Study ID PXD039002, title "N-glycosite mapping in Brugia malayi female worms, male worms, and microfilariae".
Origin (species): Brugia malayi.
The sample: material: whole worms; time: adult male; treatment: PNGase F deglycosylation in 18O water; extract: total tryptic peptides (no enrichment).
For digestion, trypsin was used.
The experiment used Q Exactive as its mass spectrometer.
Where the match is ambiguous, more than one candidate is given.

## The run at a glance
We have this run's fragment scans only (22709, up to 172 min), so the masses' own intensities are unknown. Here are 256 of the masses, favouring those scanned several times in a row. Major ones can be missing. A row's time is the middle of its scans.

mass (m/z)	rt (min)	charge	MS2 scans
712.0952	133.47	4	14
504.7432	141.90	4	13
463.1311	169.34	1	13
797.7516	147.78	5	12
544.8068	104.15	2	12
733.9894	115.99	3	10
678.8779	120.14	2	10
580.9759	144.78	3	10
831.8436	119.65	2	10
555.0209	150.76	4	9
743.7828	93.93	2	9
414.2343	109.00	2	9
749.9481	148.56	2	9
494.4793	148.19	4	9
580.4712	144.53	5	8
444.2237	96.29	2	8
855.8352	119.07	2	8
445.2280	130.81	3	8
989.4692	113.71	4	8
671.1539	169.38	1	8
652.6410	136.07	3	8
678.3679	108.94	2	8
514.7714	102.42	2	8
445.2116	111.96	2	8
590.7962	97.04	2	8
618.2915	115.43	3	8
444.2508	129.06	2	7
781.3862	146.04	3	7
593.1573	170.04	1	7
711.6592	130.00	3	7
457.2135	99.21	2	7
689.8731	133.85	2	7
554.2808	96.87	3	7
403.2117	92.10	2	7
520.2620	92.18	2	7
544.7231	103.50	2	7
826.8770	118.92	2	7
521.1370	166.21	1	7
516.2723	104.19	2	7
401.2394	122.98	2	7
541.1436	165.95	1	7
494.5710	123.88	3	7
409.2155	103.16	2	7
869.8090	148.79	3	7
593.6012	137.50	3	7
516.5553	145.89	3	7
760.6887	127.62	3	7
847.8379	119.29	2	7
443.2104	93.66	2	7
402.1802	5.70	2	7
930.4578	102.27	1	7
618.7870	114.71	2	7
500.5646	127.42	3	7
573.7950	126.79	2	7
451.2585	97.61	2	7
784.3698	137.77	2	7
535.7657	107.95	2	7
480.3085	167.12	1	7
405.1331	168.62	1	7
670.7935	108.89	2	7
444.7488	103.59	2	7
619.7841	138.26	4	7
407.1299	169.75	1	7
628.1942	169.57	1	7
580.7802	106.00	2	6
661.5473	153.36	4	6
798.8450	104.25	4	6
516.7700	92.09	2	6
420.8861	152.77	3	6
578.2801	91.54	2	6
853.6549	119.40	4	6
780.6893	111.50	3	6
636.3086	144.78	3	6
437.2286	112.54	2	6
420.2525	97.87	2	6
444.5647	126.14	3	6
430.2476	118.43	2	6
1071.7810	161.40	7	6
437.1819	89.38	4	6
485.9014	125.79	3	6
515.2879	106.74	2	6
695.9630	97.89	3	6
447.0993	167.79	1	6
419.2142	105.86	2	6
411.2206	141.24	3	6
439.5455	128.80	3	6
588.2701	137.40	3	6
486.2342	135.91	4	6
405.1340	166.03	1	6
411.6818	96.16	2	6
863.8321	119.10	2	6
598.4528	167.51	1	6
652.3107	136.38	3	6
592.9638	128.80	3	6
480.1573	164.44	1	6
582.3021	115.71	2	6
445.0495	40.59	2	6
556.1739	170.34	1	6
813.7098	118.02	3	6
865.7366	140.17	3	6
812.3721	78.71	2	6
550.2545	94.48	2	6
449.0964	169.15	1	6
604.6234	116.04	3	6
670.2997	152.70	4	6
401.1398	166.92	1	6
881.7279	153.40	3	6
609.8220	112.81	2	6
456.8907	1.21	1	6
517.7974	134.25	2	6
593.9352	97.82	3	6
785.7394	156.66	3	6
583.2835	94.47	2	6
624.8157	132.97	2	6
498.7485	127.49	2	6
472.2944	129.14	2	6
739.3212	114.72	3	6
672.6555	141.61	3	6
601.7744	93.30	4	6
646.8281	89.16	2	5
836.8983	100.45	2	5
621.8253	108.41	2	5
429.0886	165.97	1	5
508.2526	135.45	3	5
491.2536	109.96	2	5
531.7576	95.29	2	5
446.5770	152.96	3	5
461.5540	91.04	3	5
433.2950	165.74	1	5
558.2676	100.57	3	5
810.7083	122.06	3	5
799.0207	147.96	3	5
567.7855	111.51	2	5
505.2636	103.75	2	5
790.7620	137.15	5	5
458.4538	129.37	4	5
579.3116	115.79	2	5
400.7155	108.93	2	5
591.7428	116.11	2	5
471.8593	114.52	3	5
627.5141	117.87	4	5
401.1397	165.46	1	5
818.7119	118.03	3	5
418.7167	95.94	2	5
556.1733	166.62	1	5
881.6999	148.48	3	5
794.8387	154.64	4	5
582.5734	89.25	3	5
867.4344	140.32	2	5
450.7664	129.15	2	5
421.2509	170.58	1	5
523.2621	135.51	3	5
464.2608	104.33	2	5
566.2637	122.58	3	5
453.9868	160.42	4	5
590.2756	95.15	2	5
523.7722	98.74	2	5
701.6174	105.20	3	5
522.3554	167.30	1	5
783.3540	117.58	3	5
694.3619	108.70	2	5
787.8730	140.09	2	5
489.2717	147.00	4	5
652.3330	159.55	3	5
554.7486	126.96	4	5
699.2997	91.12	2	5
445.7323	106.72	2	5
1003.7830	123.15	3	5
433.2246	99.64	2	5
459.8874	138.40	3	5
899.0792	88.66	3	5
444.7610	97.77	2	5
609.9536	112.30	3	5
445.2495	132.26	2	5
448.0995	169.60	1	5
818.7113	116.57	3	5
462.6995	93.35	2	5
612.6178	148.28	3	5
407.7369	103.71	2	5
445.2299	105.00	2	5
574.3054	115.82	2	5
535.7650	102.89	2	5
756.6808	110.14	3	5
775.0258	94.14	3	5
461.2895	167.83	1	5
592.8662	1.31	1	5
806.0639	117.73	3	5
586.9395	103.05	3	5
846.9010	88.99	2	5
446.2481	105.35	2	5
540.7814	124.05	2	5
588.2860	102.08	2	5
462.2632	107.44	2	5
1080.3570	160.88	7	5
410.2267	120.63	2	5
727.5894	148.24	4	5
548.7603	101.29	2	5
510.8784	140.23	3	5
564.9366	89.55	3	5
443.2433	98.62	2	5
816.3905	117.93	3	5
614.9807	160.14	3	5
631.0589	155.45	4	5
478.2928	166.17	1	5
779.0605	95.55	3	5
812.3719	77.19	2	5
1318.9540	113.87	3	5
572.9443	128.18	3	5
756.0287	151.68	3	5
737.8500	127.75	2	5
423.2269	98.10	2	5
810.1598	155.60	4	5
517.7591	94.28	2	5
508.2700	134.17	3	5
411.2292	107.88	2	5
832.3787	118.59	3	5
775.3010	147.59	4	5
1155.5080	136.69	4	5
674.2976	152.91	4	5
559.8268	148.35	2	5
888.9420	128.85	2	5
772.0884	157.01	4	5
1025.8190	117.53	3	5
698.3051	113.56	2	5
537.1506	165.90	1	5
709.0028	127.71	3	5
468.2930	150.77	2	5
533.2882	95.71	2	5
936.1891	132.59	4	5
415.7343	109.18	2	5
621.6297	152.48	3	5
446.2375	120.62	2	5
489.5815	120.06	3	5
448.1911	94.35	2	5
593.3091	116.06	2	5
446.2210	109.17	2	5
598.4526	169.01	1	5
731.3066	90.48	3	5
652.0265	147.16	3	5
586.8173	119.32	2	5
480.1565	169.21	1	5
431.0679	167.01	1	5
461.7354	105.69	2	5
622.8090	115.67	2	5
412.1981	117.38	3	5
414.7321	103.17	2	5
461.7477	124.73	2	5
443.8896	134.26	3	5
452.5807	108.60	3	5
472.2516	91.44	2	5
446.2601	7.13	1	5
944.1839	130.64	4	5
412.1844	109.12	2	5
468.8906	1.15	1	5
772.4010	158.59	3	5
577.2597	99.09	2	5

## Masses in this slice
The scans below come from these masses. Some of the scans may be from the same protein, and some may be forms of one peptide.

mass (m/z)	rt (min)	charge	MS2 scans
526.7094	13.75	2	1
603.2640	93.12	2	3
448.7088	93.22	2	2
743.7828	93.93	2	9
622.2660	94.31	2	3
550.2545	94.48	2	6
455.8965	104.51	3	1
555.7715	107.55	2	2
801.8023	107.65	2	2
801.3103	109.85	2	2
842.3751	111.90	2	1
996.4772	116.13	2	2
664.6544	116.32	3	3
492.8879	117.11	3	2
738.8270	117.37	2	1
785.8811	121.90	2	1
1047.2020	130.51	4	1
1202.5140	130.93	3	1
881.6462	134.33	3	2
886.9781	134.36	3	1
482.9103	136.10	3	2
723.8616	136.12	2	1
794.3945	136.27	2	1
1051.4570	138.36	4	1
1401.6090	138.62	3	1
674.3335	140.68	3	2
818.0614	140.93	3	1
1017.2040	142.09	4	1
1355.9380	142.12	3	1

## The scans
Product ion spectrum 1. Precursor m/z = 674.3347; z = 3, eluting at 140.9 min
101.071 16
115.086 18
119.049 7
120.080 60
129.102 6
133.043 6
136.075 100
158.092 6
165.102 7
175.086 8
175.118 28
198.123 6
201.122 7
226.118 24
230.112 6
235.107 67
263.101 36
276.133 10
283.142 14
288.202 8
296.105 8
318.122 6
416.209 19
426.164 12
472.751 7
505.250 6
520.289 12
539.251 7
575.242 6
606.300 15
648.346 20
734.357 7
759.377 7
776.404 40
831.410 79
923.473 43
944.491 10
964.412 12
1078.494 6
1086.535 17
Sequences that fit:
1) YGPQEFQNILPQTGLC[Carbamidomethyl]R (almost certain, 99%)
Protein: UNC-52/Perlecan, putative (Bm8494, A0A4E9FES7)
Fragment annotation:
101.071,immonium Q
120.080,immonium F
133.043,immonium C(cam)
136.075,immonium Y
158.092,y(1)-NH3
175.118,y(1)
198.123,PQ-CO internal
226.118,PQ internal
230.112,QT internal
276.133,FQ internal
318.122,y(2)-NH3
416.209,y(7)++
472.751,y(8)++
505.250,y(4)
520.289,y(9)-H2O++
575.242,b(5)
606.300,y(5)
734.357,y(6)
831.410,y(7)
944.491,y(8)
964.412,b(8)
Looks chimeric with: DFYFQQTMLR (2+), giving b(2) 263.101, y(2) 288.202, b(3) 426.164, y(5) 648.346, y(6) 776.404, y(7) 923.473, y(8) 1086.535

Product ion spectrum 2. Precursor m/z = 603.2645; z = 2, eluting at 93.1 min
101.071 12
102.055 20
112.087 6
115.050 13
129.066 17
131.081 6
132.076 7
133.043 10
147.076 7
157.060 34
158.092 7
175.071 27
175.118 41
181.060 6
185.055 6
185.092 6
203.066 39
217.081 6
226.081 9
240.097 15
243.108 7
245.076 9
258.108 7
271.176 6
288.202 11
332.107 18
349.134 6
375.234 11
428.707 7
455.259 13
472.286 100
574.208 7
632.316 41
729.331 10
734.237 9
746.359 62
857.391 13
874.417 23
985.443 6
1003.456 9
Sequences that fit:
1) SDEQNC[Carbamidomethyl]PSLR (almost certain, 99%)
Protein: UNC-52/Perlecan, putative (Bm8494, A0A4E9FES7)
Fragment annotation:
101.071,immonium Q
102.055,immonium E
112.087,immonium R-NH3
133.043,immonium C(cam)
158.092,y(1)-NH3
175.071,a(2)
175.118,y(1)
185.055,b(2)-H2O
185.092,PS internal
203.066,b(2)
217.081,DE-CO internal
240.097,EQ-H2O internal
243.108,QN internal
245.076,DE internal
258.108,EQ internal
271.176,y(2)-NH3
288.202,y(2)
332.107,b(3)
375.234,y(3)
428.707,y(7)-H2O++
455.259,y(4)-NH3
472.286,y(4)
574.208,b(5)
632.316,y(5)
729.331,y(6)-NH3
734.237,b(6)
746.359,y(6)
857.391,y(7)-NH3
874.417,y(7)
985.443,y(8)-H2O
1003.456,y(8)

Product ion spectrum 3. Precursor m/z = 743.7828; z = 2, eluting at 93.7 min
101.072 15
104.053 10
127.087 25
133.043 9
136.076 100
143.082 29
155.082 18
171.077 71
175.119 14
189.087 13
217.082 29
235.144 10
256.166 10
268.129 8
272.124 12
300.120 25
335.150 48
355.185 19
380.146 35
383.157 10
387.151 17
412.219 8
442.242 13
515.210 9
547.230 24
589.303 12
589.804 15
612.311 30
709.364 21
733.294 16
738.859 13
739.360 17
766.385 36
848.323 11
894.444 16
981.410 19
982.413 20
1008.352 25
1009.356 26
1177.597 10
Sequences that fit:
1) TDYVC[Carbamidomethyl]DGEPDC[Carbamidomethyl]R (almost certain, 99%)
Protein: UNC-52/Perlecan, putative (Bm8494, A0A4E9FES7)
Fragment annotation:
133.043,immonium C(cam)
136.076,immonium Y
175.119,y(1)
189.087,a(2)
217.082,b(2)
335.150,y(2)
380.146,b(3)
547.230,y(4)
733.294,y(6)
848.323,y(7)
1008.352,y(8)
1009.356,y(8) isotope

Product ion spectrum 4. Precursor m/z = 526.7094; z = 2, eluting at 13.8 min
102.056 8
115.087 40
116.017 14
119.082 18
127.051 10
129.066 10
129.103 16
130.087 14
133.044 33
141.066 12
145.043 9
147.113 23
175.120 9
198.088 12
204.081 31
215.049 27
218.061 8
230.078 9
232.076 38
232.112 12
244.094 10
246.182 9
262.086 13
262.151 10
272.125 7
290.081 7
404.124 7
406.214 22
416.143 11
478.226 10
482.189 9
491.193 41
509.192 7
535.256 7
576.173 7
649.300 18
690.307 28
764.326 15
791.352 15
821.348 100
Sequences that fit:
1) AC[Carbamidomethyl]GN[Deamidated]NEC[Carbamidomethyl]VK (almost certain, 98%)
Protein: UNC-52/Perlecan, putative (Bm8494, A0A4E9FES7)
Fragment annotation:
102.056,immonium E
129.103,y(1)-H2O
130.087,y(1)-NH3
133.044,immonium C(cam)
147.113,y(1)
204.081,a(2)
218.061,C[Carbamidomethyl]G internal
230.078,N[Deamidated]N internal
232.076,b(2)
244.094,NE internal
246.182,y(2)
262.086,EC[Carbamidomethyl]-CO internal
290.081,EC[Carbamidomethyl] internal
404.124,b(4)
406.214,y(3)
416.143,GN[Deamidated]NE internal
482.189,y(8)-H2O++
491.193,y(8)++
535.256,y(4)
649.300,y(5)
764.326,y(6)
821.348,y(7)

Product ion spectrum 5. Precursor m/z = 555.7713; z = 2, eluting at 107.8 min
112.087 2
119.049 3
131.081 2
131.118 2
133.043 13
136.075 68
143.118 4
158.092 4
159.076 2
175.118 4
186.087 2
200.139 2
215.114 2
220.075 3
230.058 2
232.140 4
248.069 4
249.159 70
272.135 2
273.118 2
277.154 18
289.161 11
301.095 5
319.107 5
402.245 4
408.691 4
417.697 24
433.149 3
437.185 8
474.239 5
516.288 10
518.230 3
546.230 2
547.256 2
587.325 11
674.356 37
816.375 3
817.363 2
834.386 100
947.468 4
Sequences that fit:
1) YIC[Carbamidomethyl]SANIGGR (almost certain, 99%)
Protein: UNC-52/Perlecan, putative (Bm8494, A0A4E9FES7)
Fragment annotation:
112.087,immonium R-NH3
131.081,SA-CO internal
133.043,immonium C(cam)
136.075,immonium Y
158.092,y(1)-NH3
159.076,SA internal
175.118,y(1)
186.087,AN internal
215.114,y(2)-NH3
220.075,C[Carbamidomethyl]S-CO internal
230.058,C[Carbamidomethyl]S-H2O internal
232.140,y(2)
248.069,C[Carbamidomethyl]S internal
249.159,a(2)
272.135,y(3)-NH3
273.118,SAN internal
277.154,b(2)
289.161,y(3)
301.095,C[Carbamidomethyl]SA-H2O internal
319.107,C[Carbamidomethyl]SA internal
402.245,y(4)
408.691,y(8)-H2O++
417.697,y(8)++
433.149,C[Carbamidomethyl]SAN internal
437.185,b(3)
474.239,y(9)++
516.288,y(5)
547.256,precursor-NH3++
587.325,y(6)
674.356,y(7)
816.375,y(8)-H2O
817.363,y(8)-NH3
834.386,y(8)
947.468,y(9)

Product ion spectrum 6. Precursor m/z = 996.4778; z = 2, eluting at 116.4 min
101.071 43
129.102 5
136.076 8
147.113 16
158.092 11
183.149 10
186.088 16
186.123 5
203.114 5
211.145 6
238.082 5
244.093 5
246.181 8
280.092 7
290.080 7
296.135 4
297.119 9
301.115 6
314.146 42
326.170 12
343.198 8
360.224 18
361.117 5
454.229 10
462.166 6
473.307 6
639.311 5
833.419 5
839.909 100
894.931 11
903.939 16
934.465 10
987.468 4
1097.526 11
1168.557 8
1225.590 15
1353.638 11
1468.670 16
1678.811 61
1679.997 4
Sequences that fit:
1) NAQPLDQGAYTC[Carbamidomethyl]EAINVK (almost certain, 99%)
Protein: UNC-52/Perlecan, putative (Bm8494, A0A4E9FES7)
Fragment annotation:
101.071,immonium Q
129.102,y(1)-H2O
136.076,immonium Y
147.113,y(1)
158.092,a(2)
183.149,PL-CO internal
186.088,b(2)
211.145,PL internal
244.093,DQ internal
246.181,y(2)
290.080,C[Carbamidomethyl]E internal
296.135,b(3)-H2O
297.119,b(3)-NH3
301.115,DQG internal
314.146,b(3)
326.170,PLD internal
343.198,y(3)-NH3
360.224,y(3)
361.117,C[Carbamidomethyl]EA internal
454.229,QPLD internal
462.166,TC[Carbamidomethyl]EA internal
473.307,y(4)
639.311,b(6)
833.419,y(7)
839.909,y(15)++
894.931,y(16)-H2O++
903.939,y(16)++
934.465,y(8)
987.468,precursor-H2O++
1097.526,y(9)
1168.557,y(10)
1225.590,y(11)
1353.638,y(12)
1468.670,y(13)
1678.811,y(15)

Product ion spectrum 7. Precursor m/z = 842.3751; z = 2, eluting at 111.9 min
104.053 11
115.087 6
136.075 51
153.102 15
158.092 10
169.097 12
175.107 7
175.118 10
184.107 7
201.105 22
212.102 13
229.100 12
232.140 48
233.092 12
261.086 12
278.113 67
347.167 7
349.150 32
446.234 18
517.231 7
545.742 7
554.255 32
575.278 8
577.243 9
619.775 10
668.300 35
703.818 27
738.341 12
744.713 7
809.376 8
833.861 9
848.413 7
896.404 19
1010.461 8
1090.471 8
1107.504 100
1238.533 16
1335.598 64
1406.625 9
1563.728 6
Sequences that fit:
1) YNAPMPNSAYEVDGR (almost certain, 99%)
Protein: UNC-52/Perlecan, putative (Bm8494, A0A4E9FES7)
Fragment annotation:
104.053,immonium M
136.075,immonium Y
158.092,y(1)-NH3
169.097,AP internal
175.118,y(1)
184.107,PN-CO internal
201.105,PM-CO internal
212.102,PN internal
229.100,PM internal
232.140,y(2)
261.086,b(2)-NH3
278.113,b(2)
347.167,y(3)
349.150,b(3)
446.234,y(4)
545.742,y(10)-NH3++
554.255,y(10)++
575.278,y(5)
577.243,b(5)
619.775,y(11)++
668.300,y(12)++
703.818,y(13)++
738.341,y(6)
809.376,y(7)
833.861,precursor-NH3++
896.404,y(8)
1010.461,y(9)
1090.471,y(10)-NH3
1107.504,y(10)
1335.598,y(12)
1406.625,y(13)

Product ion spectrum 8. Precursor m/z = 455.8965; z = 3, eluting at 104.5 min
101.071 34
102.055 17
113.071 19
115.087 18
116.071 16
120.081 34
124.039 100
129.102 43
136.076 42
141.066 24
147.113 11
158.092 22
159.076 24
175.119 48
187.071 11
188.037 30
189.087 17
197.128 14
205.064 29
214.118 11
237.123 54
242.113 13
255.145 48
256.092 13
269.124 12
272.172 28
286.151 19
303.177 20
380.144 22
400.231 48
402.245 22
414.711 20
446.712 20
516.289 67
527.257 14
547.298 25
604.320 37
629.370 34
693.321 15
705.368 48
Sequences that fit:
1) TYDASAQLNVQR (almost certain, 99%)
Protein: UNC-52/Perlecan, putative (Bm8494, A0A4E9FES7)
Fragment annotation:
101.071,immonium Q
136.076,immonium Y
158.092,y(1)-NH3
175.119,y(1)
237.123,a(2)
286.151,y(2)-NH3
303.177,y(2)
380.144,b(3)
402.245,y(3)
516.289,y(4)
629.370,y(5)
Looks chimeric with: GM[Oxidation]TGFGAPR (2+), giving b(2) 205.064, y(2) 272.172, y(4) 400.231, y(5) 547.298, y(6) 604.320, y(7) 705.368

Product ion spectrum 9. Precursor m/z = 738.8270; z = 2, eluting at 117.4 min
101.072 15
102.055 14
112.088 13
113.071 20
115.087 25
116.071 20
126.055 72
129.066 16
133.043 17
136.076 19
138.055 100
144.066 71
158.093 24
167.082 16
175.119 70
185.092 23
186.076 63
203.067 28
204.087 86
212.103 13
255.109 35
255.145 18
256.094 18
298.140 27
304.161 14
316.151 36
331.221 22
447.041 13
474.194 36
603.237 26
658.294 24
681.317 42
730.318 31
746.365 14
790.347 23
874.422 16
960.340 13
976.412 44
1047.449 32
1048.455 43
Against scan 2, this peptide measures about 271.12 Da heavier. Recurring here: that scan's y(1), y(6) and y(7). Shifted by that mass: scan 2's b(2) to 474.194 (b(4) here), b(3) to 603.237 (b(5) here).
Sequences that fit:
1) DRSDEQNC[Carbamidomethyl]PSLR (highly likely, 90%)
Protein: UNC-52/Perlecan, putative (Bm8494, A0A4E9FES7)
Fragment annotation:
101.072,immonium Q
102.055,immonium E
112.088,immonium R-NH3
133.043,immonium C(cam)
158.093,y(1)-NH3
175.119,y(1)
255.109,b(2)-NH3
474.194,b(4)
603.237,b(5)
681.317,y(11)++
730.318,precursor-NH3++
746.365,y(6)
874.422,y(7)

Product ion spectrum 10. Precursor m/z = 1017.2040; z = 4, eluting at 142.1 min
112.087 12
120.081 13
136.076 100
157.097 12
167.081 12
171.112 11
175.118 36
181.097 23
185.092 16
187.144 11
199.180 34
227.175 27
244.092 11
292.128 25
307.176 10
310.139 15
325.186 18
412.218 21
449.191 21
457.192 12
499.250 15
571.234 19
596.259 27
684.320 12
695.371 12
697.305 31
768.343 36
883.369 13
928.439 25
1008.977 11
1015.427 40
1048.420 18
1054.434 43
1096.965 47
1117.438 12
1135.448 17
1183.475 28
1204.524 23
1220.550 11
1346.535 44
Sequences that fit:
1) YQTVDDYYSPSVQITIYPTEENIYEGNDATFNC[Carbamidomethyl]R (highly likely, 90%)
Protein: UNC-52/Perlecan, putative (Bm8494, A0A4E9FES7)
Fragment annotation:
112.087,immonium R-NH3
120.081,immonium F
136.076,immonium Y
157.097,SP-CO internal
167.081,SP-H2O internal
175.118,y(1)
185.092,SP internal
244.092,EN internal
292.128,b(2)
412.218,PSVQ internal
449.191,y(3)
457.192,PTEE internal
571.234,PTEEN internal
596.259,y(4)
684.320,PTEENI internal
697.305,y(5)
768.343,y(6)
883.369,y(7)
1015.427,y(17)++
1048.420,b(8)
1054.434,y(9)
1096.965,y(18)++
1117.438,b(9)-H2O
1135.448,b(9)
1183.475,y(10)
1346.535,y(11)

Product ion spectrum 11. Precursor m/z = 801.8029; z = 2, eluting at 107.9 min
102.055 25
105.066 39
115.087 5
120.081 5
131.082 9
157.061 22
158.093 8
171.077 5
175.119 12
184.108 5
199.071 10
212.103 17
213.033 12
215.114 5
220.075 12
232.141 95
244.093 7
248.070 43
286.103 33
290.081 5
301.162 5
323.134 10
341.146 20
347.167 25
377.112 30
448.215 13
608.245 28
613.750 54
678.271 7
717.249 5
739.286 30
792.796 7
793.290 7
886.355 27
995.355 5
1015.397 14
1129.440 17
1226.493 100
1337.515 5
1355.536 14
Sequences that fit:
1) SC[Carbamidomethyl]EPNEFMC[Carbamidomethyl]TN[Deamidated]GR (almost certain, 99%)
Protein: UNC-52/Perlecan, putative (Bm8494, A0A4E9FES7)
Fragment annotation:
102.055,immonium E
120.081,immonium F
158.093,y(1)-NH3
175.119,y(1)
184.108,PN-CO internal
212.103,PN internal
215.114,y(2)-NH3
220.075,a(2)
232.141,y(2)
244.093,NE internal
248.070,b(2)
290.081,C[Carbamidomethyl]E internal
323.134,EPN-H2O internal
341.146,EPN internal
347.167,y(3)
377.112,b(3)
448.215,y(4)
608.245,y(5)
613.750,y(10)++
678.271,y(11)++
717.249,b(6)
739.286,y(6)
792.796,precursor-H2O++
793.290,precursor-NH3++
886.355,y(7)
995.355,b(8)
1015.397,y(8)
1129.440,y(9)
1226.493,y(10)
1337.515,y(11)-H2O
1355.536,y(11)

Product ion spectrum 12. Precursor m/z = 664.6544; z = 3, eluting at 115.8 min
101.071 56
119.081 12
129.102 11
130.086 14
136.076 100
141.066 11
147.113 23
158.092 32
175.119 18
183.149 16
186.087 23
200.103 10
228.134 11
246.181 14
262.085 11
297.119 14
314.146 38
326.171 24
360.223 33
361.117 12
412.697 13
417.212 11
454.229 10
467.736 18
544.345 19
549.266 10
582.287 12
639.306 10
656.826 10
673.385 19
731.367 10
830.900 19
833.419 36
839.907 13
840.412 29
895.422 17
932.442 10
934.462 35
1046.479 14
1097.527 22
The same neutral mass as scan 6, at another charge. Shared peaks include scan 6's b(6), y(1), y(2), y(3), y(7), y(8), y(9) and y(15)++.
Sequences that fit:
1) NAQPLDQGAYTC[Carbamidomethyl]EAINVK (almost certain, 99%)
Protein: UNC-52/Perlecan, putative (Bm8494, A0A4E9FES7)
Fragment annotation:
101.071,immonium Q
129.102,y(1)-H2O
130.086,y(1)-NH3
136.076,immonium Y
147.113,y(1)
158.092,a(2)
186.087,b(2)
200.103,AQ internal
228.134,IN internal
246.181,y(2)
262.085,TC[Carbamidomethyl] internal
297.119,b(3)-NH3
314.146,b(3)
326.171,PLD internal
360.223,y(3)
361.117,C[Carbamidomethyl]EA internal
417.212,y(7)++
454.229,QPLD internal
467.736,y(8)++
544.345,y(5)
549.266,y(9)++
582.287,PLDQGA internal
639.306,b(6)
673.385,y(6)
830.900,y(15)-H2O++
833.419,y(7)
839.907,y(15)++
895.422,b(9)
934.462,y(8)
1097.527,y(9)

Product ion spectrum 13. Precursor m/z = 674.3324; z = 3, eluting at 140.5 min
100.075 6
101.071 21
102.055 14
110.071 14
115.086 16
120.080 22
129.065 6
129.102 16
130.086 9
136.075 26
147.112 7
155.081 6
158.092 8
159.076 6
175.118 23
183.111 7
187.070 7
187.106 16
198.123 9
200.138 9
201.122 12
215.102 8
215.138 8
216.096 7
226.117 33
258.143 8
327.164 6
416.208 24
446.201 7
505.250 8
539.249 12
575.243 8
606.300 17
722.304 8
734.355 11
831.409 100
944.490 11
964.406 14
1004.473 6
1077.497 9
The same precursor as scan 1 and at about the same time. Shared peaks include scan 1's b(8), y(1), y(4), y(5), y(6), y(7), y(7)++ and y(8).
Sequences that fit:
1) YGPQEFQNILPQTGLC[Carbamidomethyl]R (almost certain, 99%)
Protein: UNC-52/Perlecan, putative (Bm8494, A0A4E9FES7)
Fragment annotation:
101.071,immonium Q
102.055,immonium E
120.080,immonium F
136.075,immonium Y
155.081,GP internal
158.092,y(1)-NH3
159.076,TG internal
175.118,y(1)
198.123,PQ-CO internal
226.117,PQ internal
327.164,PQT internal
416.208,y(7)++
446.201,b(4)
505.250,y(4)
575.243,b(5)
606.300,y(5)
722.304,b(6)
734.355,y(6)
831.409,y(7)
944.490,y(8)
964.406,b(8)
1077.497,b(9)

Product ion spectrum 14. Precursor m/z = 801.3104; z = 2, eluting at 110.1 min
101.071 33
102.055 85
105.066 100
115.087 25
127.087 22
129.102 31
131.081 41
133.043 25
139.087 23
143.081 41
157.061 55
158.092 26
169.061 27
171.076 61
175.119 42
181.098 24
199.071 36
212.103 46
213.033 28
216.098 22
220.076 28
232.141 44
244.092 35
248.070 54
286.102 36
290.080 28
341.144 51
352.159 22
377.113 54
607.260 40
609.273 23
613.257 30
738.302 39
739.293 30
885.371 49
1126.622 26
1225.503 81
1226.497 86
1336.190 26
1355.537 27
Against scan 11, this peptide measures about 0.99 Da lighter. The peaks in common include scan 11's b(2), b(3), y(1) and y(2). Moved by the same mass, divided by the ion's charge: that scan's y(5) to 607.260, y(6) to 738.302, y(7) to 885.371, y(10) to 1225.503, y(10)++ to 613.257.
Sequences that fit:
1) SC[Carbamidomethyl]EPNEFMC[Carbamidomethyl]TNGR (almost certain, 99%)
Protein: UNC-52/Perlecan, putative (Bm8494, A0A4E9FES7)
Fragment annotation:
102.055,immonium E
133.043,immonium C(cam)
158.092,y(1)-NH3
175.119,y(1)
220.076,a(2)
232.141,y(2)
248.070,b(2)
341.144,EPN internal
377.113,b(3)
607.260,y(5)
613.257,y(10)++
738.302,y(6)
885.371,y(7)
1225.503,y(10)
1226.497,y(10) isotope

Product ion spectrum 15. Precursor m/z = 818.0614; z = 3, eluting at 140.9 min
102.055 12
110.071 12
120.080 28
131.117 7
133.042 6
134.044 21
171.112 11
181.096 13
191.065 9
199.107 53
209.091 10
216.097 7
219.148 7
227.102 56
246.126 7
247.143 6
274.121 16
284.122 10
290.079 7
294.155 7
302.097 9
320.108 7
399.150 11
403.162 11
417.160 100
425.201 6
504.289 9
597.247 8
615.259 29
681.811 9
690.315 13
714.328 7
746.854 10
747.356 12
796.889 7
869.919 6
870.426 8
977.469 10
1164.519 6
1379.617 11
Sequences that fit:
1) IC[Carbamidomethyl]EPIGHVEETNIVFVPTPEGD (almost certain, 99%)
Protein: a variant or close relative of UNC-52/Perlecan, putative (Bm8494, A0A4E9FES7)
Fragment annotation:
102.055,immonium E
110.071,immonium H
120.080,immonium F
133.042,immonium C(cam)
134.044,y(1)
171.112,IG internal
181.096,PT-H2O internal
191.065,y(2)
199.107,PT internal
209.091,EP-H2O internal
216.097,TN internal
219.148,VF-CO internal
227.102,EP internal
246.126,a(2)
247.143,VF internal
274.121,b(2)
284.122,PEG internal
290.079,C[Carbamidomethyl]E internal
294.155,GHV internal
302.097,y(3)-H2O
320.108,y(3)
399.150,y(4)-H2O
403.162,b(3)
417.160,y(4)
425.201,PTPE internal
504.289,PIGHV internal
597.247,y(6)-H2O
615.259,y(6)
690.315,b(12)++
714.328,y(7)
746.854,b(13)++
747.356,b(13)++ isotope
869.919,b(15)++
870.426,b(15)++ isotope
1164.519,b(10)
1379.617,b(12)

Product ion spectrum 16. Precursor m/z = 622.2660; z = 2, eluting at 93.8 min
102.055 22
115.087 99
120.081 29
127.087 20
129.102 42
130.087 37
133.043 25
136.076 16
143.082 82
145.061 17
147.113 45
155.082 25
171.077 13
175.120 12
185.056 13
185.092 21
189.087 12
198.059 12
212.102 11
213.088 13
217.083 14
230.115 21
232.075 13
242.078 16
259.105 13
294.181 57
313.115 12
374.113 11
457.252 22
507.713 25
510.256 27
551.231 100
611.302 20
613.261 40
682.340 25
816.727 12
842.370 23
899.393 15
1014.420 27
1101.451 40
Sequences that fit:
1) AASDGC[Carbamidomethyl]ATSEFK (almost certain, 99%)
Protein: UNC-52/Perlecan, putative (Bm8494, A0A4E9FES7)
Fragment annotation:
102.055,immonium E
115.087,a(2)
120.081,immonium F
129.102,y(1)-H2O
130.087,y(1)-NH3
133.043,immonium C(cam)
143.082,b(2)
147.113,y(1)
171.077,TS-H2O internal
189.087,TS internal
212.102,b(3)-H2O
217.083,SE internal
230.115,b(3)
232.075,C[Carbamidomethyl]A internal
294.181,y(2)
507.713,y(9)++
510.256,y(4)
551.231,y(10)++
611.302,y(5)
613.261,precursor-H2O++
682.340,y(6)
842.370,y(7)
899.393,y(8)
1014.420,y(9)
1101.451,y(10)

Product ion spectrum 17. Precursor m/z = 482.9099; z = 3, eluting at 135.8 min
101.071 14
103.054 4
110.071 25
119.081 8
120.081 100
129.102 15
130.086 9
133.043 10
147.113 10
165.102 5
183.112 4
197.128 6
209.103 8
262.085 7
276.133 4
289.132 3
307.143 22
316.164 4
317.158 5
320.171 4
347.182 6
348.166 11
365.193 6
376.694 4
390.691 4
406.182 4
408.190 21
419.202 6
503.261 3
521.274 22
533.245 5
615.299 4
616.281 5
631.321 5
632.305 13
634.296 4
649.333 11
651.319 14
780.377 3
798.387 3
Sequences that fit:
1) QVHAGGTFQLTC[Carbamidomethyl]K (almost certain, 99%)
Protein: UNC-52/Perlecan, putative (Bm8494, A0A4E9FES7)
Fragment annotation:
101.071,a(1)
110.071,immonium H
120.081,immonium F
129.102,y(1)-H2O
130.086,y(1)-NH3
133.043,immonium C(cam)
147.113,y(1)
209.103,HA internal
262.085,TC[Carbamidomethyl] internal
276.133,FQ internal
289.132,y(2)-H2O
307.143,y(2)
316.164,y(5)-H2O++
317.158,b(7)-H2O++
347.182,b(3)-H2O
348.166,b(3)-NH3
365.193,b(3)
390.691,b(8)-H2O++
408.190,y(3)
419.202,b(4)-NH3
503.261,y(4)-H2O
521.274,y(4)
533.245,b(6)-NH3
631.321,y(5)-H2O
632.305,y(5)-NH3
634.296,b(7)-NH3
649.333,y(5)
651.319,b(7)
780.377,b(8)-H2O
798.387,b(8)

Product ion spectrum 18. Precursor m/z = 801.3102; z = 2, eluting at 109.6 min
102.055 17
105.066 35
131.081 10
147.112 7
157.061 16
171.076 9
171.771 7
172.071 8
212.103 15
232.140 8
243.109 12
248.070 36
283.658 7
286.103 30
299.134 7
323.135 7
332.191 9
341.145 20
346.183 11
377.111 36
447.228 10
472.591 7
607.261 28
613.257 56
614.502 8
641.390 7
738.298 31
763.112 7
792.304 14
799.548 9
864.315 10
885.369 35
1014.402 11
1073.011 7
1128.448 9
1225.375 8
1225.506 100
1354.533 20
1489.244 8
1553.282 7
Same precursor as scan 14 and at about the same time. Recurring here: scan 14's b(2), b(3), y(2), y(5), y(6), y(7), y(10) and y(10)++.
Sequences that fit:
1) SC[Carbamidomethyl]EPNEFMC[Carbamidomethyl]TNGR (almost certain, 99%)
Protein: UNC-52/Perlecan, putative (Bm8494, A0A4E9FES7)
Fragment annotation:
102.055,immonium E
172.071,NG internal
212.103,PN internal
232.140,y(2)
248.070,b(2)
323.135,EPN-H2O internal
341.145,EPN internal
346.183,y(3)
377.111,b(3)
447.228,y(4)
607.261,y(5)
613.257,y(10)++
738.298,y(6)
792.304,precursor-H2O++
864.315,b(7)
885.369,y(7)
1014.402,y(8)
1128.448,y(9)
1225.506,y(10)

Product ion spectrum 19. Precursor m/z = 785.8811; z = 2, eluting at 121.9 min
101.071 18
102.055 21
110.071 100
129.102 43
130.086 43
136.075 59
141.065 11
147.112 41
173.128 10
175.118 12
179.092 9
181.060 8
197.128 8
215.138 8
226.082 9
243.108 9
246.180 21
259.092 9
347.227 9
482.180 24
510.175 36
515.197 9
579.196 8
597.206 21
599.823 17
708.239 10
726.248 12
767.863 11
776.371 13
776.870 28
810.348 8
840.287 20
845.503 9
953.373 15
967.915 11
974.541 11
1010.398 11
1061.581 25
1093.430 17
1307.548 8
Sequences that fit:
1) C[Pyro-carbamidomethyl]TQHSEGGLGTLTVK (more likely than not, 70%)
2) something unlisted (less likely, 30%)
Protein: UNC-52/Perlecan, putative (Bm8494, A0A4E9FES7), if the peptide is right
Fragment annotation:
101.071,immonium Q
102.055,immonium E
110.071,immonium H
129.102,y(1)-H2O
130.086,y(1)-NH3
147.112,y(1)
197.128,TL-H2O internal
215.138,TL internal
246.180,y(2)
347.227,y(3)
482.180,a(4)
510.175,b(4)
579.196,b(5)-H2O
597.206,b(5)
599.823,y(12)++
708.239,b(6)-H2O
726.248,b(6)
776.870,precursor-H2O++
840.287,b(8)
845.503,y(9)
953.373,b(9)
974.541,y(10)
1010.398,b(10)
1061.581,y(11)
1093.430,b(11)-H2O

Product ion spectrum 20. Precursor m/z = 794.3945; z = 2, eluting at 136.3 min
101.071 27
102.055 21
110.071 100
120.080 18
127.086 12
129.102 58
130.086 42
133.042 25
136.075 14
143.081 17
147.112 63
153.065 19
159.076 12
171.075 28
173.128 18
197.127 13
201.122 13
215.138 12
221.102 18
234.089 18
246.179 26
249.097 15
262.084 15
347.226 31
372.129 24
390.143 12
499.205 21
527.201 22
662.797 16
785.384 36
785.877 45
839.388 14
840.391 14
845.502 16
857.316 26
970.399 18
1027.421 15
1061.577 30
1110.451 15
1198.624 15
Sequences that fit:
1) C[Carbamidomethyl]TQHSEGGLGTLTVK (almost certain, 99%)
Protein: UNC-52/Perlecan, putative (Bm8494, A0A4E9FES7)
Fragment annotation:
101.071,immonium Q
102.055,immonium E
110.071,immonium H
129.102,y(1)-H2O
130.086,y(1)-NH3
133.042,a(1)
147.112,y(1)
159.076,GT internal
173.128,TV-CO internal
197.127,TL-H2O internal
201.122,TV internal
215.138,TL internal
234.089,a(2)
246.179,y(2)
262.084,b(2)
347.226,y(3)
372.129,b(3)-H2O
390.143,b(3)
499.205,a(4)
527.201,b(4)
662.797,b(13)-H2O++
785.384,precursor-H2O++
785.877,precursor-NH3++
845.502,y(9)
857.316,b(8)
970.399,b(9)
1027.421,b(10)
1061.577,y(11)
1110.451,b(11)-H2O

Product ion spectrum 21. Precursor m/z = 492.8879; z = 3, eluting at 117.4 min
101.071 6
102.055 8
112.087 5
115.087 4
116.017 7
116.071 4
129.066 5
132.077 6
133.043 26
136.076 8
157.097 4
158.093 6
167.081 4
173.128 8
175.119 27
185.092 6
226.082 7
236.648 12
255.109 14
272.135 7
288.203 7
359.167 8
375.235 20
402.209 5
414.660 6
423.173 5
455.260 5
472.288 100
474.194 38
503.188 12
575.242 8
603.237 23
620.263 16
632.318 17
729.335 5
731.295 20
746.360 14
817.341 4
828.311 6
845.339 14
The same neutral mass as scan 9, in a different charge state and at about the same time. Recurring here: scan 9's b(4), b(5), y(1) and y(6).
Sequences that fit:
1) DRSDEQNC[Carbamidomethyl]PSLR (almost certain, 99%)
Protein: UNC-52/Perlecan, putative (Bm8494, A0A4E9FES7)
Fragment annotation:
101.071,immonium Q
102.055,immonium E
112.087,immonium R-NH3
133.043,immonium C(cam)
157.097,PS-CO internal
158.093,y(1)-NH3
167.081,PS-H2O internal
175.119,y(1)
185.092,PS internal
236.648,y(4)++
255.109,b(2)-NH3
272.135,b(2)
288.203,y(2)
359.167,b(3)
375.235,y(3)
414.660,b(7)-NH3++
423.173,b(7)++
455.260,y(4)-NH3
472.288,y(4)
474.194,b(4)
503.188,b(8)++
575.242,a(5)
603.237,b(5)
632.318,y(5)
729.335,y(6)-NH3
731.295,b(6)
746.360,y(6)
817.341,a(7)
828.311,b(7)-NH3
845.339,b(7)

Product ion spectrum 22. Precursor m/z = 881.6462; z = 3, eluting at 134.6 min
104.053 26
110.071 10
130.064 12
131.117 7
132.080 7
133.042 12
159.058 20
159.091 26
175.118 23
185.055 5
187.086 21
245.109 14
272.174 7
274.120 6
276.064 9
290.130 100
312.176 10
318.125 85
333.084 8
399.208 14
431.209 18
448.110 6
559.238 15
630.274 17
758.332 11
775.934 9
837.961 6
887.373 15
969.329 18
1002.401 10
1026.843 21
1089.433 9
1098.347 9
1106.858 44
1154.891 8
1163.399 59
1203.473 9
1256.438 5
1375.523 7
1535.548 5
Sequences that fit:
1) MWLC[Carbamidomethyl]DGDDDC[Carbamidomethyl]GDNSDEQAC[Carbamidomethyl]SHR (almost certain, 99%)
Protein: UNC-52/Perlecan, putative (Bm8494, A0A4E9FES7)
Fragment annotation:
104.053,immonium M
110.071,immonium H
133.042,immonium C(cam)
159.091,immonium W
175.118,y(1)
274.120,LC[Carbamidomethyl] internal
276.064,C[Carbamidomethyl]D internal
290.130,a(2)
312.176,y(2)
318.125,b(2)
333.084,C[Carbamidomethyl]DG internal
399.208,y(3)
431.209,b(3)
448.110,C[Carbamidomethyl]DGD internal
559.238,y(4)
630.274,y(5)
758.332,y(6)
775.934,y(20)+++
837.961,y(21)+++
887.373,y(7)
969.329,y(17)++
1002.401,y(8)
1026.843,y(18)++
1089.433,y(9)
1098.347,y(19)-NH3++
1106.858,y(19)++
1154.891,y(20)-NH3++
1163.399,y(20)++
1203.473,y(10)
1256.438,y(21)++
1375.523,y(12)
1535.548,y(13)

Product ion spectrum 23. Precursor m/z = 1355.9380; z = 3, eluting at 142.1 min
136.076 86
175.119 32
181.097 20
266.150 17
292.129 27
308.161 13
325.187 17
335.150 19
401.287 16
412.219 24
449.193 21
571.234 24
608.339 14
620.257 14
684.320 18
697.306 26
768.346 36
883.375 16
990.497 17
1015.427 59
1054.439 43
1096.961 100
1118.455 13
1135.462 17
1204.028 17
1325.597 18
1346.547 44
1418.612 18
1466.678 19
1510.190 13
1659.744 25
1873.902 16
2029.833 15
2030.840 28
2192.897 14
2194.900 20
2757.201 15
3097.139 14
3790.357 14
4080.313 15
The same neutral mass as scan 10, at another charge and at about the same time. The peaks in common include that scan's y(3), y(5), y(6), y(7), y(9), y(11), y(17)++ and y(18)++.
Sequences that fit:
1) YQTVDDYYSPSVQITIYPTEENIYEGNDATFNC[Carbamidomethyl]R (highly likely, 90%)
Protein: UNC-52/Perlecan, putative (Bm8494, A0A4E9FES7)
Fragment annotation:
136.076,immonium Y
175.119,y(1)
292.129,b(2)
335.150,y(2)
412.219,PSVQ internal
449.193,y(3)
571.234,PTEEN internal
684.320,PTEENI internal
697.306,y(5)
768.346,y(6)
883.375,y(7)
1015.427,y(17)++
1054.439,y(9)
1096.961,y(18)++
1135.462,b(9)
1204.028,y(20)++
1346.547,y(11)
1418.612,b(12)
1659.744,b(14)
1873.902,b(16)
2029.833,y(17)
2030.840,y(17) isotope
2192.897,y(18)

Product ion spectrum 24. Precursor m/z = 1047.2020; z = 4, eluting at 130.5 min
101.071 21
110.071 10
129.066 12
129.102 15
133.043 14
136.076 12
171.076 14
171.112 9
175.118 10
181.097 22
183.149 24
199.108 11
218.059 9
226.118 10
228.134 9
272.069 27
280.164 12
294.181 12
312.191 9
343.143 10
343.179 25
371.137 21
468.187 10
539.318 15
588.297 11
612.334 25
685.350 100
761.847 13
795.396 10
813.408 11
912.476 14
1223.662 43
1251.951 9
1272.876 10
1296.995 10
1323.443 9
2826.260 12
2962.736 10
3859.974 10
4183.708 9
Sequences that fit:
1) [Gln->pyro-Glu]-QC[Carbamidomethyl]VPLSFHC[Carbamidomethyl]DGTNDC[Carbamidomethyl]QDGSDEIGC[Carbamidomethyl]VQPTIVQPPETNK (about even, 60%)
2) something unlisted (about even, 40%)
Protein: UNC-52/Perlecan, putative (Bm8494, A0A4E9FES7), if the peptide is right
Fragment annotation:
101.071,immonium Q
110.071,immonium H
129.102,y(1)-H2O
133.043,immonium C(cam)
171.112,IG internal
181.097,PT-H2O internal
199.108,PT internal
218.059,GC[Carbamidomethyl] internal
226.118,QP internal
228.134,VQ internal
272.069,b(2)
294.181,PTI-H2O internal
312.191,PTI internal
343.143,a(3)
343.179,y(6)++
371.137,b(3)
468.187,b(4)
539.318,PTIVQ internal
588.297,y(5)
612.334,y(11)++
685.350,y(6)
795.396,y(7)-H2O
813.408,y(7)
912.476,y(8)
1223.662,y(11)

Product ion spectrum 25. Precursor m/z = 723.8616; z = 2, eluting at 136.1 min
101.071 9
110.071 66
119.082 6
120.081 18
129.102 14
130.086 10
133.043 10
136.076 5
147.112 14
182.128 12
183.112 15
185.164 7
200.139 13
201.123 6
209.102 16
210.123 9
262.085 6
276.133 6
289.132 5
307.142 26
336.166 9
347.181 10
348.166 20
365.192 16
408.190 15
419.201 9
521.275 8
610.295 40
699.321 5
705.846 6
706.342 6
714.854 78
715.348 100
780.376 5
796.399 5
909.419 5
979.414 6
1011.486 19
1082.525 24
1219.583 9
The same neutral mass as scan 17, in a different charge state and at about the same time. The peaks in common include scan 17's b(3), y(1), y(2), y(3) and y(4).
Sequences that fit:
1) QVHAGGTFQLTC[Carbamidomethyl]K (almost certain, 99%)
Protein: UNC-52/Perlecan, putative (Bm8494, A0A4E9FES7)
Fragment annotation:
101.071,a(1)
110.071,immonium H
120.081,immonium F
129.102,y(1)-H2O
130.086,y(1)-NH3
133.043,immonium C(cam)
147.112,y(1)
200.139,a(2)
209.102,HA internal
210.123,b(2)-H2O
262.085,TC[Carbamidomethyl] internal
276.133,FQ internal
289.132,y(2)-H2O
307.142,y(2)
347.181,b(3)-H2O
348.166,b(3)-NH3
365.192,b(3)
408.190,y(3)
419.201,b(4)-NH3
521.275,y(4)
610.295,y(11)++
714.854,precursor-H2O++
715.348,precursor-NH3++
780.376,b(8)-H2O
796.399,y(6)
909.419,b(9)-NH3
1011.486,y(9)
1082.525,y(10)
1219.583,y(11)

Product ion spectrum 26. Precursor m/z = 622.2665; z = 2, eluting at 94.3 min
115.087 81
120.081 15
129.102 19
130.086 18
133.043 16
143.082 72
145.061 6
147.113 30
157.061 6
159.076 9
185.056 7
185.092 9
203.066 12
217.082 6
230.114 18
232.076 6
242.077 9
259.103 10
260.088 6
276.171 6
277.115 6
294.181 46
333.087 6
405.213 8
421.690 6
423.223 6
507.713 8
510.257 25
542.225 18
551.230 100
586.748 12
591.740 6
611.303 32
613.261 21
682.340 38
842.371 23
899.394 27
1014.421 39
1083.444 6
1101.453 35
Same precursor as scan 16. Shared peaks include that scan's y(5), y(6), y(7), y(8), y(9), y(9)++, y(10) and y(10)++.
Sequences that fit:
1) AASDGC[Carbamidomethyl]ATSEFK (almost certain, 99%)
Protein: UNC-52/Perlecan, putative (Bm8494, A0A4E9FES7)
Fragment annotation:
115.087,a(2)
120.081,immonium F
129.102,y(1)-H2O
130.086,y(1)-NH3
133.043,immonium C(cam)
143.082,b(2)
147.113,y(1)
159.076,AS internal
185.056,SD-H2O internal
203.066,SD internal
217.082,SE internal
230.114,b(3)
232.076,C[Carbamidomethyl]A internal
242.077,SDG-H2O internal
260.088,SDG internal
276.171,y(2)-H2O
294.181,y(2)
333.087,DGC[Carbamidomethyl] internal
405.213,y(3)-H2O
421.690,y(7)++
423.223,y(3)
507.713,y(9)++
510.257,y(4)
542.225,y(10)-H2O++
551.230,y(10)++
586.748,y(11)++
611.303,y(5)
613.261,precursor-H2O++
682.340,y(6)
842.371,y(7)
899.394,y(8)
1014.421,y(9)
1083.444,y(10)-H2O
1101.453,y(10)

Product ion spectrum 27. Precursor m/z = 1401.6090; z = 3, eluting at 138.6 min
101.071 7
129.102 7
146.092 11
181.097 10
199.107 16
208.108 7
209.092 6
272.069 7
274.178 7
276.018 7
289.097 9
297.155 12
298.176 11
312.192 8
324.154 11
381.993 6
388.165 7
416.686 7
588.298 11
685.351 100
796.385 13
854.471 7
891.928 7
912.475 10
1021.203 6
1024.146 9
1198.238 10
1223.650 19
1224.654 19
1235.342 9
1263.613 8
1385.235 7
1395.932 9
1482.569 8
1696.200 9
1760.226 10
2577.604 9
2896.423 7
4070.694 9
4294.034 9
Sequences that fit:
1) QC[Carbamidomethyl]VPLSFHC[Carbamidomethyl]DGTNDC[Carbamidomethyl]QDGSDEIGC[Carbamidomethyl]VQPTIVQPPETNK (about even, 60%)
2) something unlisted (about even, 40%)
Protein: UNC-52/Perlecan, putative (Bm8494, A0A4E9FES7), if the peptide is right
Fragment annotation:
101.071,a(1)
129.102,y(1)-H2O
181.097,PT-H2O internal
199.107,PT internal
272.069,b(2)-NH3
289.097,b(2)
298.176,PLS internal
312.192,PTI internal
324.154,PPE internal
388.165,b(3)
588.298,y(5)
685.351,y(6)
796.385,y(7)-NH3
912.475,y(8)
1395.932,precursor-NH3+++

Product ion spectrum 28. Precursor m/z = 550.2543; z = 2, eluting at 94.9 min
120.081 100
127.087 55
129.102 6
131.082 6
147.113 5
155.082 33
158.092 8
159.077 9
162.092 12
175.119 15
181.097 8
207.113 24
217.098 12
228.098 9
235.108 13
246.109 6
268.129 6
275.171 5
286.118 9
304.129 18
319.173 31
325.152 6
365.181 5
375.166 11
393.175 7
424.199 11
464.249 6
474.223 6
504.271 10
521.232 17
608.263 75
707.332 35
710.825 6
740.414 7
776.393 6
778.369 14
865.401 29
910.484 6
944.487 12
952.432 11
Sequences that fit:
1) FSSAVSSDSGR (almost certain, 99%)
Protein: UNC-52/Perlecan, putative (Bm8494, A0A4E9FES7)
Fragment annotation:
120.081,immonium F
131.082,SA-CO internal
158.092,y(1)-NH3
159.077,SA internal
175.119,y(1)
207.113,a(2)
217.098,b(2)-H2O
228.098,SSA-H2O internal
235.108,b(2)
246.109,SSA internal
304.129,b(3)-H2O
319.173,y(3)
365.181,a(4)
375.166,b(4)-H2O
393.175,b(4)
424.199,y(9)-H2O++
521.232,y(5)
608.263,y(6)
707.332,y(7)
778.369,y(8)
865.401,y(9)
952.432,y(10)

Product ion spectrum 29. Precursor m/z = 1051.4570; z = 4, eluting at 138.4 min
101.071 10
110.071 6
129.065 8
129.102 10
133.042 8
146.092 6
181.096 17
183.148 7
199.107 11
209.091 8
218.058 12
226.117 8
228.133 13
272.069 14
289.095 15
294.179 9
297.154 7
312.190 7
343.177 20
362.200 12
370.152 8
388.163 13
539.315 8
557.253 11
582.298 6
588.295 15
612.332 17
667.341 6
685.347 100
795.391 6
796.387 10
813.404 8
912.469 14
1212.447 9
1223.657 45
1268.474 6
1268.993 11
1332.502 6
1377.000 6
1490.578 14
Sequences that fit:
1) QC[Carbamidomethyl]VPLSFHC[Carbamidomethyl]DGTNDC[Carbamidomethyl]QDGSDEIGC[Carbamidomethyl]VQPTIVQPPETNK (highly likely, 90%)
Protein: UNC-52/Perlecan, putative (Bm8494, A0A4E9FES7)
Fragment annotation:
101.071,a(1)
110.071,immonium H
129.102,y(1)-H2O
133.042,immonium C(cam)
181.096,PT-H2O internal
199.107,PT internal
218.058,GC[Carbamidomethyl] internal
226.117,QP internal
228.133,VQ internal
272.069,b(2)-NH3
289.095,b(2)
294.179,PTI-H2O internal
312.190,PTI internal
343.177,y(6)++
362.200,y(3)
370.152,b(3)-H2O
388.163,b(3)
539.315,PTIVQ internal
582.298,PLSFH internal
588.295,y(5)
612.332,y(11)++
667.341,y(6)-H2O
685.347,y(6)
795.391,y(7)-H2O
796.387,y(7)-NH3
813.404,y(7)
912.469,y(8)
1223.657,y(11)
1268.474,b(22)++
1377.000,b(24)++
1490.578,b(26)++

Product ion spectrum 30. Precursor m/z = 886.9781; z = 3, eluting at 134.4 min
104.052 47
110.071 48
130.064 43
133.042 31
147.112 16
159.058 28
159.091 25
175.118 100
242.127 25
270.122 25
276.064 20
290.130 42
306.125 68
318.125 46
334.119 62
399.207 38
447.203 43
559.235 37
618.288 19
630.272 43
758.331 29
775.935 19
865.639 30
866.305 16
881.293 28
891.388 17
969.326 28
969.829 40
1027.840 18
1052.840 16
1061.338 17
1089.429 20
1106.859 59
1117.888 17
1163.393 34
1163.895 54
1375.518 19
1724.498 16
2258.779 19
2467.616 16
Against scan 22, the neutral mass is about 16.00 Da heavier. The peaks in common include that scan's y(5), y(6), y(9), y(12), y(17)++, y(19)++, y(20)++ and y(20)+++. Moved by the same mass: scan 22's b(2) to 334.119, b(3) to 447.203.
Sequences that fit:
1) M[Oxidation]WLC[Carbamidomethyl]DGDDDC[Carbamidomethyl]GDNSDEQAC[Carbamidomethyl]SHR (highly likely, 90%)
Protein: UNC-52/Perlecan, putative (Bm8494, A0A4E9FES7)
Fragment annotation:
104.052,immonium M
110.071,immonium H
133.042,immonium C(cam)
159.091,immonium W
175.118,y(1)
270.122,b(2)-CH4SO
276.064,C[Carbamidomethyl]D internal
306.125,a(2)
334.119,b(2)
399.207,y(3)
447.203,b(3)
559.235,y(4)
630.272,y(5)
758.331,y(6)
775.935,y(20)+++
865.639,precursor-CH4SO+++
881.293,precursor-NH3+++
969.326,y(17)++
969.829,y(17)++ isotope
1089.429,y(9)
1106.859,y(19)++
1163.393,y(20)++
1163.895,y(20)++ isotope
1375.518,y(12)

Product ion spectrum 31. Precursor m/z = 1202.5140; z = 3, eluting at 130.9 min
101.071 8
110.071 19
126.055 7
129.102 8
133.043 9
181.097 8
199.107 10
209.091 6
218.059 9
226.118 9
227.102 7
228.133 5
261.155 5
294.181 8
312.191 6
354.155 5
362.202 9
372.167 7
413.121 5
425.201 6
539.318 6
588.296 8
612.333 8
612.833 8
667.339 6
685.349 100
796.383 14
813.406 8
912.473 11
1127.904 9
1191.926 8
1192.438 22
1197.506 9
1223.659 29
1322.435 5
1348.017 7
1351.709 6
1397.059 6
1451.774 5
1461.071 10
Compared with scan 29, this peptide measures about 597.28 Da lighter. Recurring here: scan 29's y(3), y(5), y(6), y(7), y(8), y(11) and y(11)++. Shifted by that mass, divided by the ion's charge: that scan's b(26)++ to 1191.926 (b(21)++ here).
Sequences that fit:
1) SFHC[Carbamidomethyl]DGTNDC[Carbamidomethyl]QDGSDEIGC[Carbamidomethyl]VQPTIVQPPETNK (highly likely, 90%)
Protein: UNC-52/Perlecan, putative (Bm8494, A0A4E9FES7)
Fragment annotation:
101.071,immonium Q
110.071,immonium H
129.102,y(1)-H2O
133.043,immonium C(cam)
181.097,PT-H2O internal
199.107,PT internal
209.091,PE-H2O internal
218.059,GC[Carbamidomethyl] internal
226.118,QP internal
227.102,PE internal
228.133,VQ internal
261.155,y(2)
294.181,PTI-H2O internal
312.191,PTI internal
354.155,b(3)-H2O
362.202,y(3)
372.167,b(3)
413.121,HC[Carbamidomethyl]D internal
425.201,PPET internal
539.318,PTIVQ internal
588.296,y(5)
612.333,y(11)++
612.833,y(11)++ isotope
667.339,y(6)-H2O
685.349,y(6)
796.383,y(7)-NH3
813.406,y(7)
912.473,y(8)
1127.904,b(20)++
1191.926,b(21)++
1192.438,b(21)++ isotope
1223.659,y(11)
1322.435,b(11)
1351.709,y(12)
1397.059,b(25)++

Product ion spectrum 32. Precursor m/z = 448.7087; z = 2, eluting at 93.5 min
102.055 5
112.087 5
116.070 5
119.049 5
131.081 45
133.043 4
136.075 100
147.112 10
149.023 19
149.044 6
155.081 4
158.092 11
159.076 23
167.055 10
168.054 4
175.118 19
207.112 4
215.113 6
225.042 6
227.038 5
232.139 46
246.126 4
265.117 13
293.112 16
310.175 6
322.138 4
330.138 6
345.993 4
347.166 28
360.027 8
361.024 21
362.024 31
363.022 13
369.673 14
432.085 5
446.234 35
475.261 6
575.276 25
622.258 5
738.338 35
Against scan 7, the neutral mass is about 787.33 Da lighter. The peaks in common include scan 7's y(1), y(2), y(3), y(4), y(5) and y(6).
Sequences that fit:
1) SAYEVDGR (almost certain, 99%)
Protein: UNC-52/Perlecan, putative (Bm8494, A0A4E9FES7)
Fragment annotation:
102.055,immonium E
112.087,immonium R-NH3
131.081,a(2)
136.075,immonium Y
158.092,y(1)-NH3
159.076,b(2)
175.118,y(1)
215.113,y(2)-NH3
232.139,y(2)
265.117,YE-CO internal
293.112,YE internal
322.138,b(3)
330.138,y(3)-NH3
347.166,y(3)
369.673,y(6)++
446.234,y(4)
575.276,y(5)
738.338,y(6)

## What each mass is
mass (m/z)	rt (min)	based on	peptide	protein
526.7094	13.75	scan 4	AC[Carbamidomethyl]GN[Deamidated]NEC[Carbamidomethyl]VK	UNC-52/Perlecan, putative (A0A4E9FES7)
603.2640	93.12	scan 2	SDEQNC[Carbamidomethyl]PSLR	UNC-52/Perlecan, putative (A0A4E9FES7)
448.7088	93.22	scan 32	SAYEVDGR	UNC-52/Perlecan, putative (A0A4E9FES7)
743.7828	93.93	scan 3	TDYVC[Carbamidomethyl]DGEPDC[Carbamidomethyl]R	UNC-52/Perlecan, putative (A0A4E9FES7)
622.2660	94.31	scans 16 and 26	AASDGC[Carbamidomethyl]ATSEFK	UNC-52/Perlecan, putative (A0A4E9FES7)
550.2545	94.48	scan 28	FSSAVSSDSGR	UNC-52/Perlecan, putative (A0A4E9FES7)
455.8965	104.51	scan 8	TYDASAQLNVQR	UNC-52/Perlecan, putative (A0A4E9FES7)
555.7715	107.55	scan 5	YIC[Carbamidomethyl]SANIGGR	UNC-52/Perlecan, putative (A0A4E9FES7)
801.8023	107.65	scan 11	SC[Carbamidomethyl]EPNEFMC[Carbamidomethyl]TN[Deamidated]GR	UNC-52/Perlecan, putative (A0A4E9FES7)
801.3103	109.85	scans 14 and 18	SC[Carbamidomethyl]EPNEFMC[Carbamidomethyl]TNGR	UNC-52/Perlecan, putative (A0A4E9FES7)
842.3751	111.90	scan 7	YNAPMPNSAYEVDGR	UNC-52/Perlecan, putative (A0A4E9FES7)
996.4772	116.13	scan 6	NAQPLDQGAYTC[Carbamidomethyl]EAINVK	UNC-52/Perlecan, putative (A0A4E9FES7)
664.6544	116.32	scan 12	NAQPLDQGAYTC[Carbamidomethyl]EAINVK	UNC-52/Perlecan, putative (A0A4E9FES7)
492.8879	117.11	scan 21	DRSDEQNC[Carbamidomethyl]PSLR	UNC-52/Perlecan, putative (A0A4E9FES7)
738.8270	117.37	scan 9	DRSDEQNC[Carbamidomethyl]PSLR	UNC-52/Perlecan, putative (A0A4E9FES7)
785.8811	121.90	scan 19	C[Pyro-carbamidomethyl]TQHSEGGLGTLTVK (uncertain)	UNC-52/Perlecan, putative (A0A4E9FES7), if the peptide is right
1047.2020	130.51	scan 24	[Gln->pyro-Glu]-QC[Carbamidomethyl]VPLSFHC[Carbamidomethyl]DGTNDC[Carbamidomethyl]QDGSDEIGC[Carbamidomethyl]VQPTIVQPPETNK (uncertain)	UNC-52/Perlecan, putative (A0A4E9FES7), if the peptide is right
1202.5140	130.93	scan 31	SFHC[Carbamidomethyl]DGTNDC[Carbamidomethyl]QDGSDEIGC[Carbamidomethyl]VQPTIVQPPETNK	UNC-52/Perlecan, putative (A0A4E9FES7)
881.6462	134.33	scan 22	MWLC[Carbamidomethyl]DGDDDC[Carbamidomethyl]GDNSDEQAC[Carbamidomethyl]SHR	UNC-52/Perlecan, putative (A0A4E9FES7)
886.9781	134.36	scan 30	M[Oxidation]WLC[Carbamidomethyl]DGDDDC[Carbamidomethyl]GDNSDEQAC[Carbamidomethyl]SHR	UNC-52/Perlecan, putative (A0A4E9FES7)
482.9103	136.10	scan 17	QVHAGGTFQLTC[Carbamidomethyl]K	UNC-52/Perlecan, putative (A0A4E9FES7)
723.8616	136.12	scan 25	QVHAGGTFQLTC[Carbamidomethyl]K	UNC-52/Perlecan, putative (A0A4E9FES7)
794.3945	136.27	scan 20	C[Carbamidomethyl]TQHSEGGLGTLTVK	UNC-52/Perlecan, putative (A0A4E9FES7)
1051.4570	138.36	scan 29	QC[Carbamidomethyl]VPLSFHC[Carbamidomethyl]DGTNDC[Carbamidomethyl]QDGSDEIGC[Carbamidomethyl]VQPTIVQPPETNK	UNC-52/Perlecan, putative (A0A4E9FES7)
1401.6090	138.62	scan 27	QC[Carbamidomethyl]VPLSFHC[Carbamidomethyl]DGTNDC[Carbamidomethyl]QDGSDEIGC[Carbamidomethyl]VQPTIVQPPETNK (uncertain)	UNC-52/Perlecan, putative (A0A4E9FES7), if the peptide is right
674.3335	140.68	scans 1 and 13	YGPQEFQNILPQTGLC[Carbamidomethyl]R	UNC-52/Perlecan, putative (A0A4E9FES7)
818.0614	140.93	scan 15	IC[Carbamidomethyl]EPIGHVEETNIVFVPTPEGD	a variant or close relative of UNC-52/Perlecan, putative (A0A4E9FES7)
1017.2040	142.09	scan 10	YQTVDDYYSPSVQITIYPTEENIYEGNDATFNC[Carbamidomethyl]R	UNC-52/Perlecan, putative (A0A4E9FES7)
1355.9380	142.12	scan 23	YQTVDDYYSPSVQITIYPTEENIYEGNDATFNC[Carbamidomethyl]R	UNC-52/Perlecan, putative (A0A4E9FES7)

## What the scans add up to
- Scans 1, 2, 3, 4, 5, 6, 7, 8, 9, 10, 11, 12, 13, 14, 15, 16, 17, 18, 20, 21, 22, 23, 25, 26, 28, 29, 30, 31 and 32: 20 peptides of UNC-52/Perlecan, putative (Bm8494, A0A4E9FES7) or of its close relatives. Scans 19, 24 and 27 may belong here too.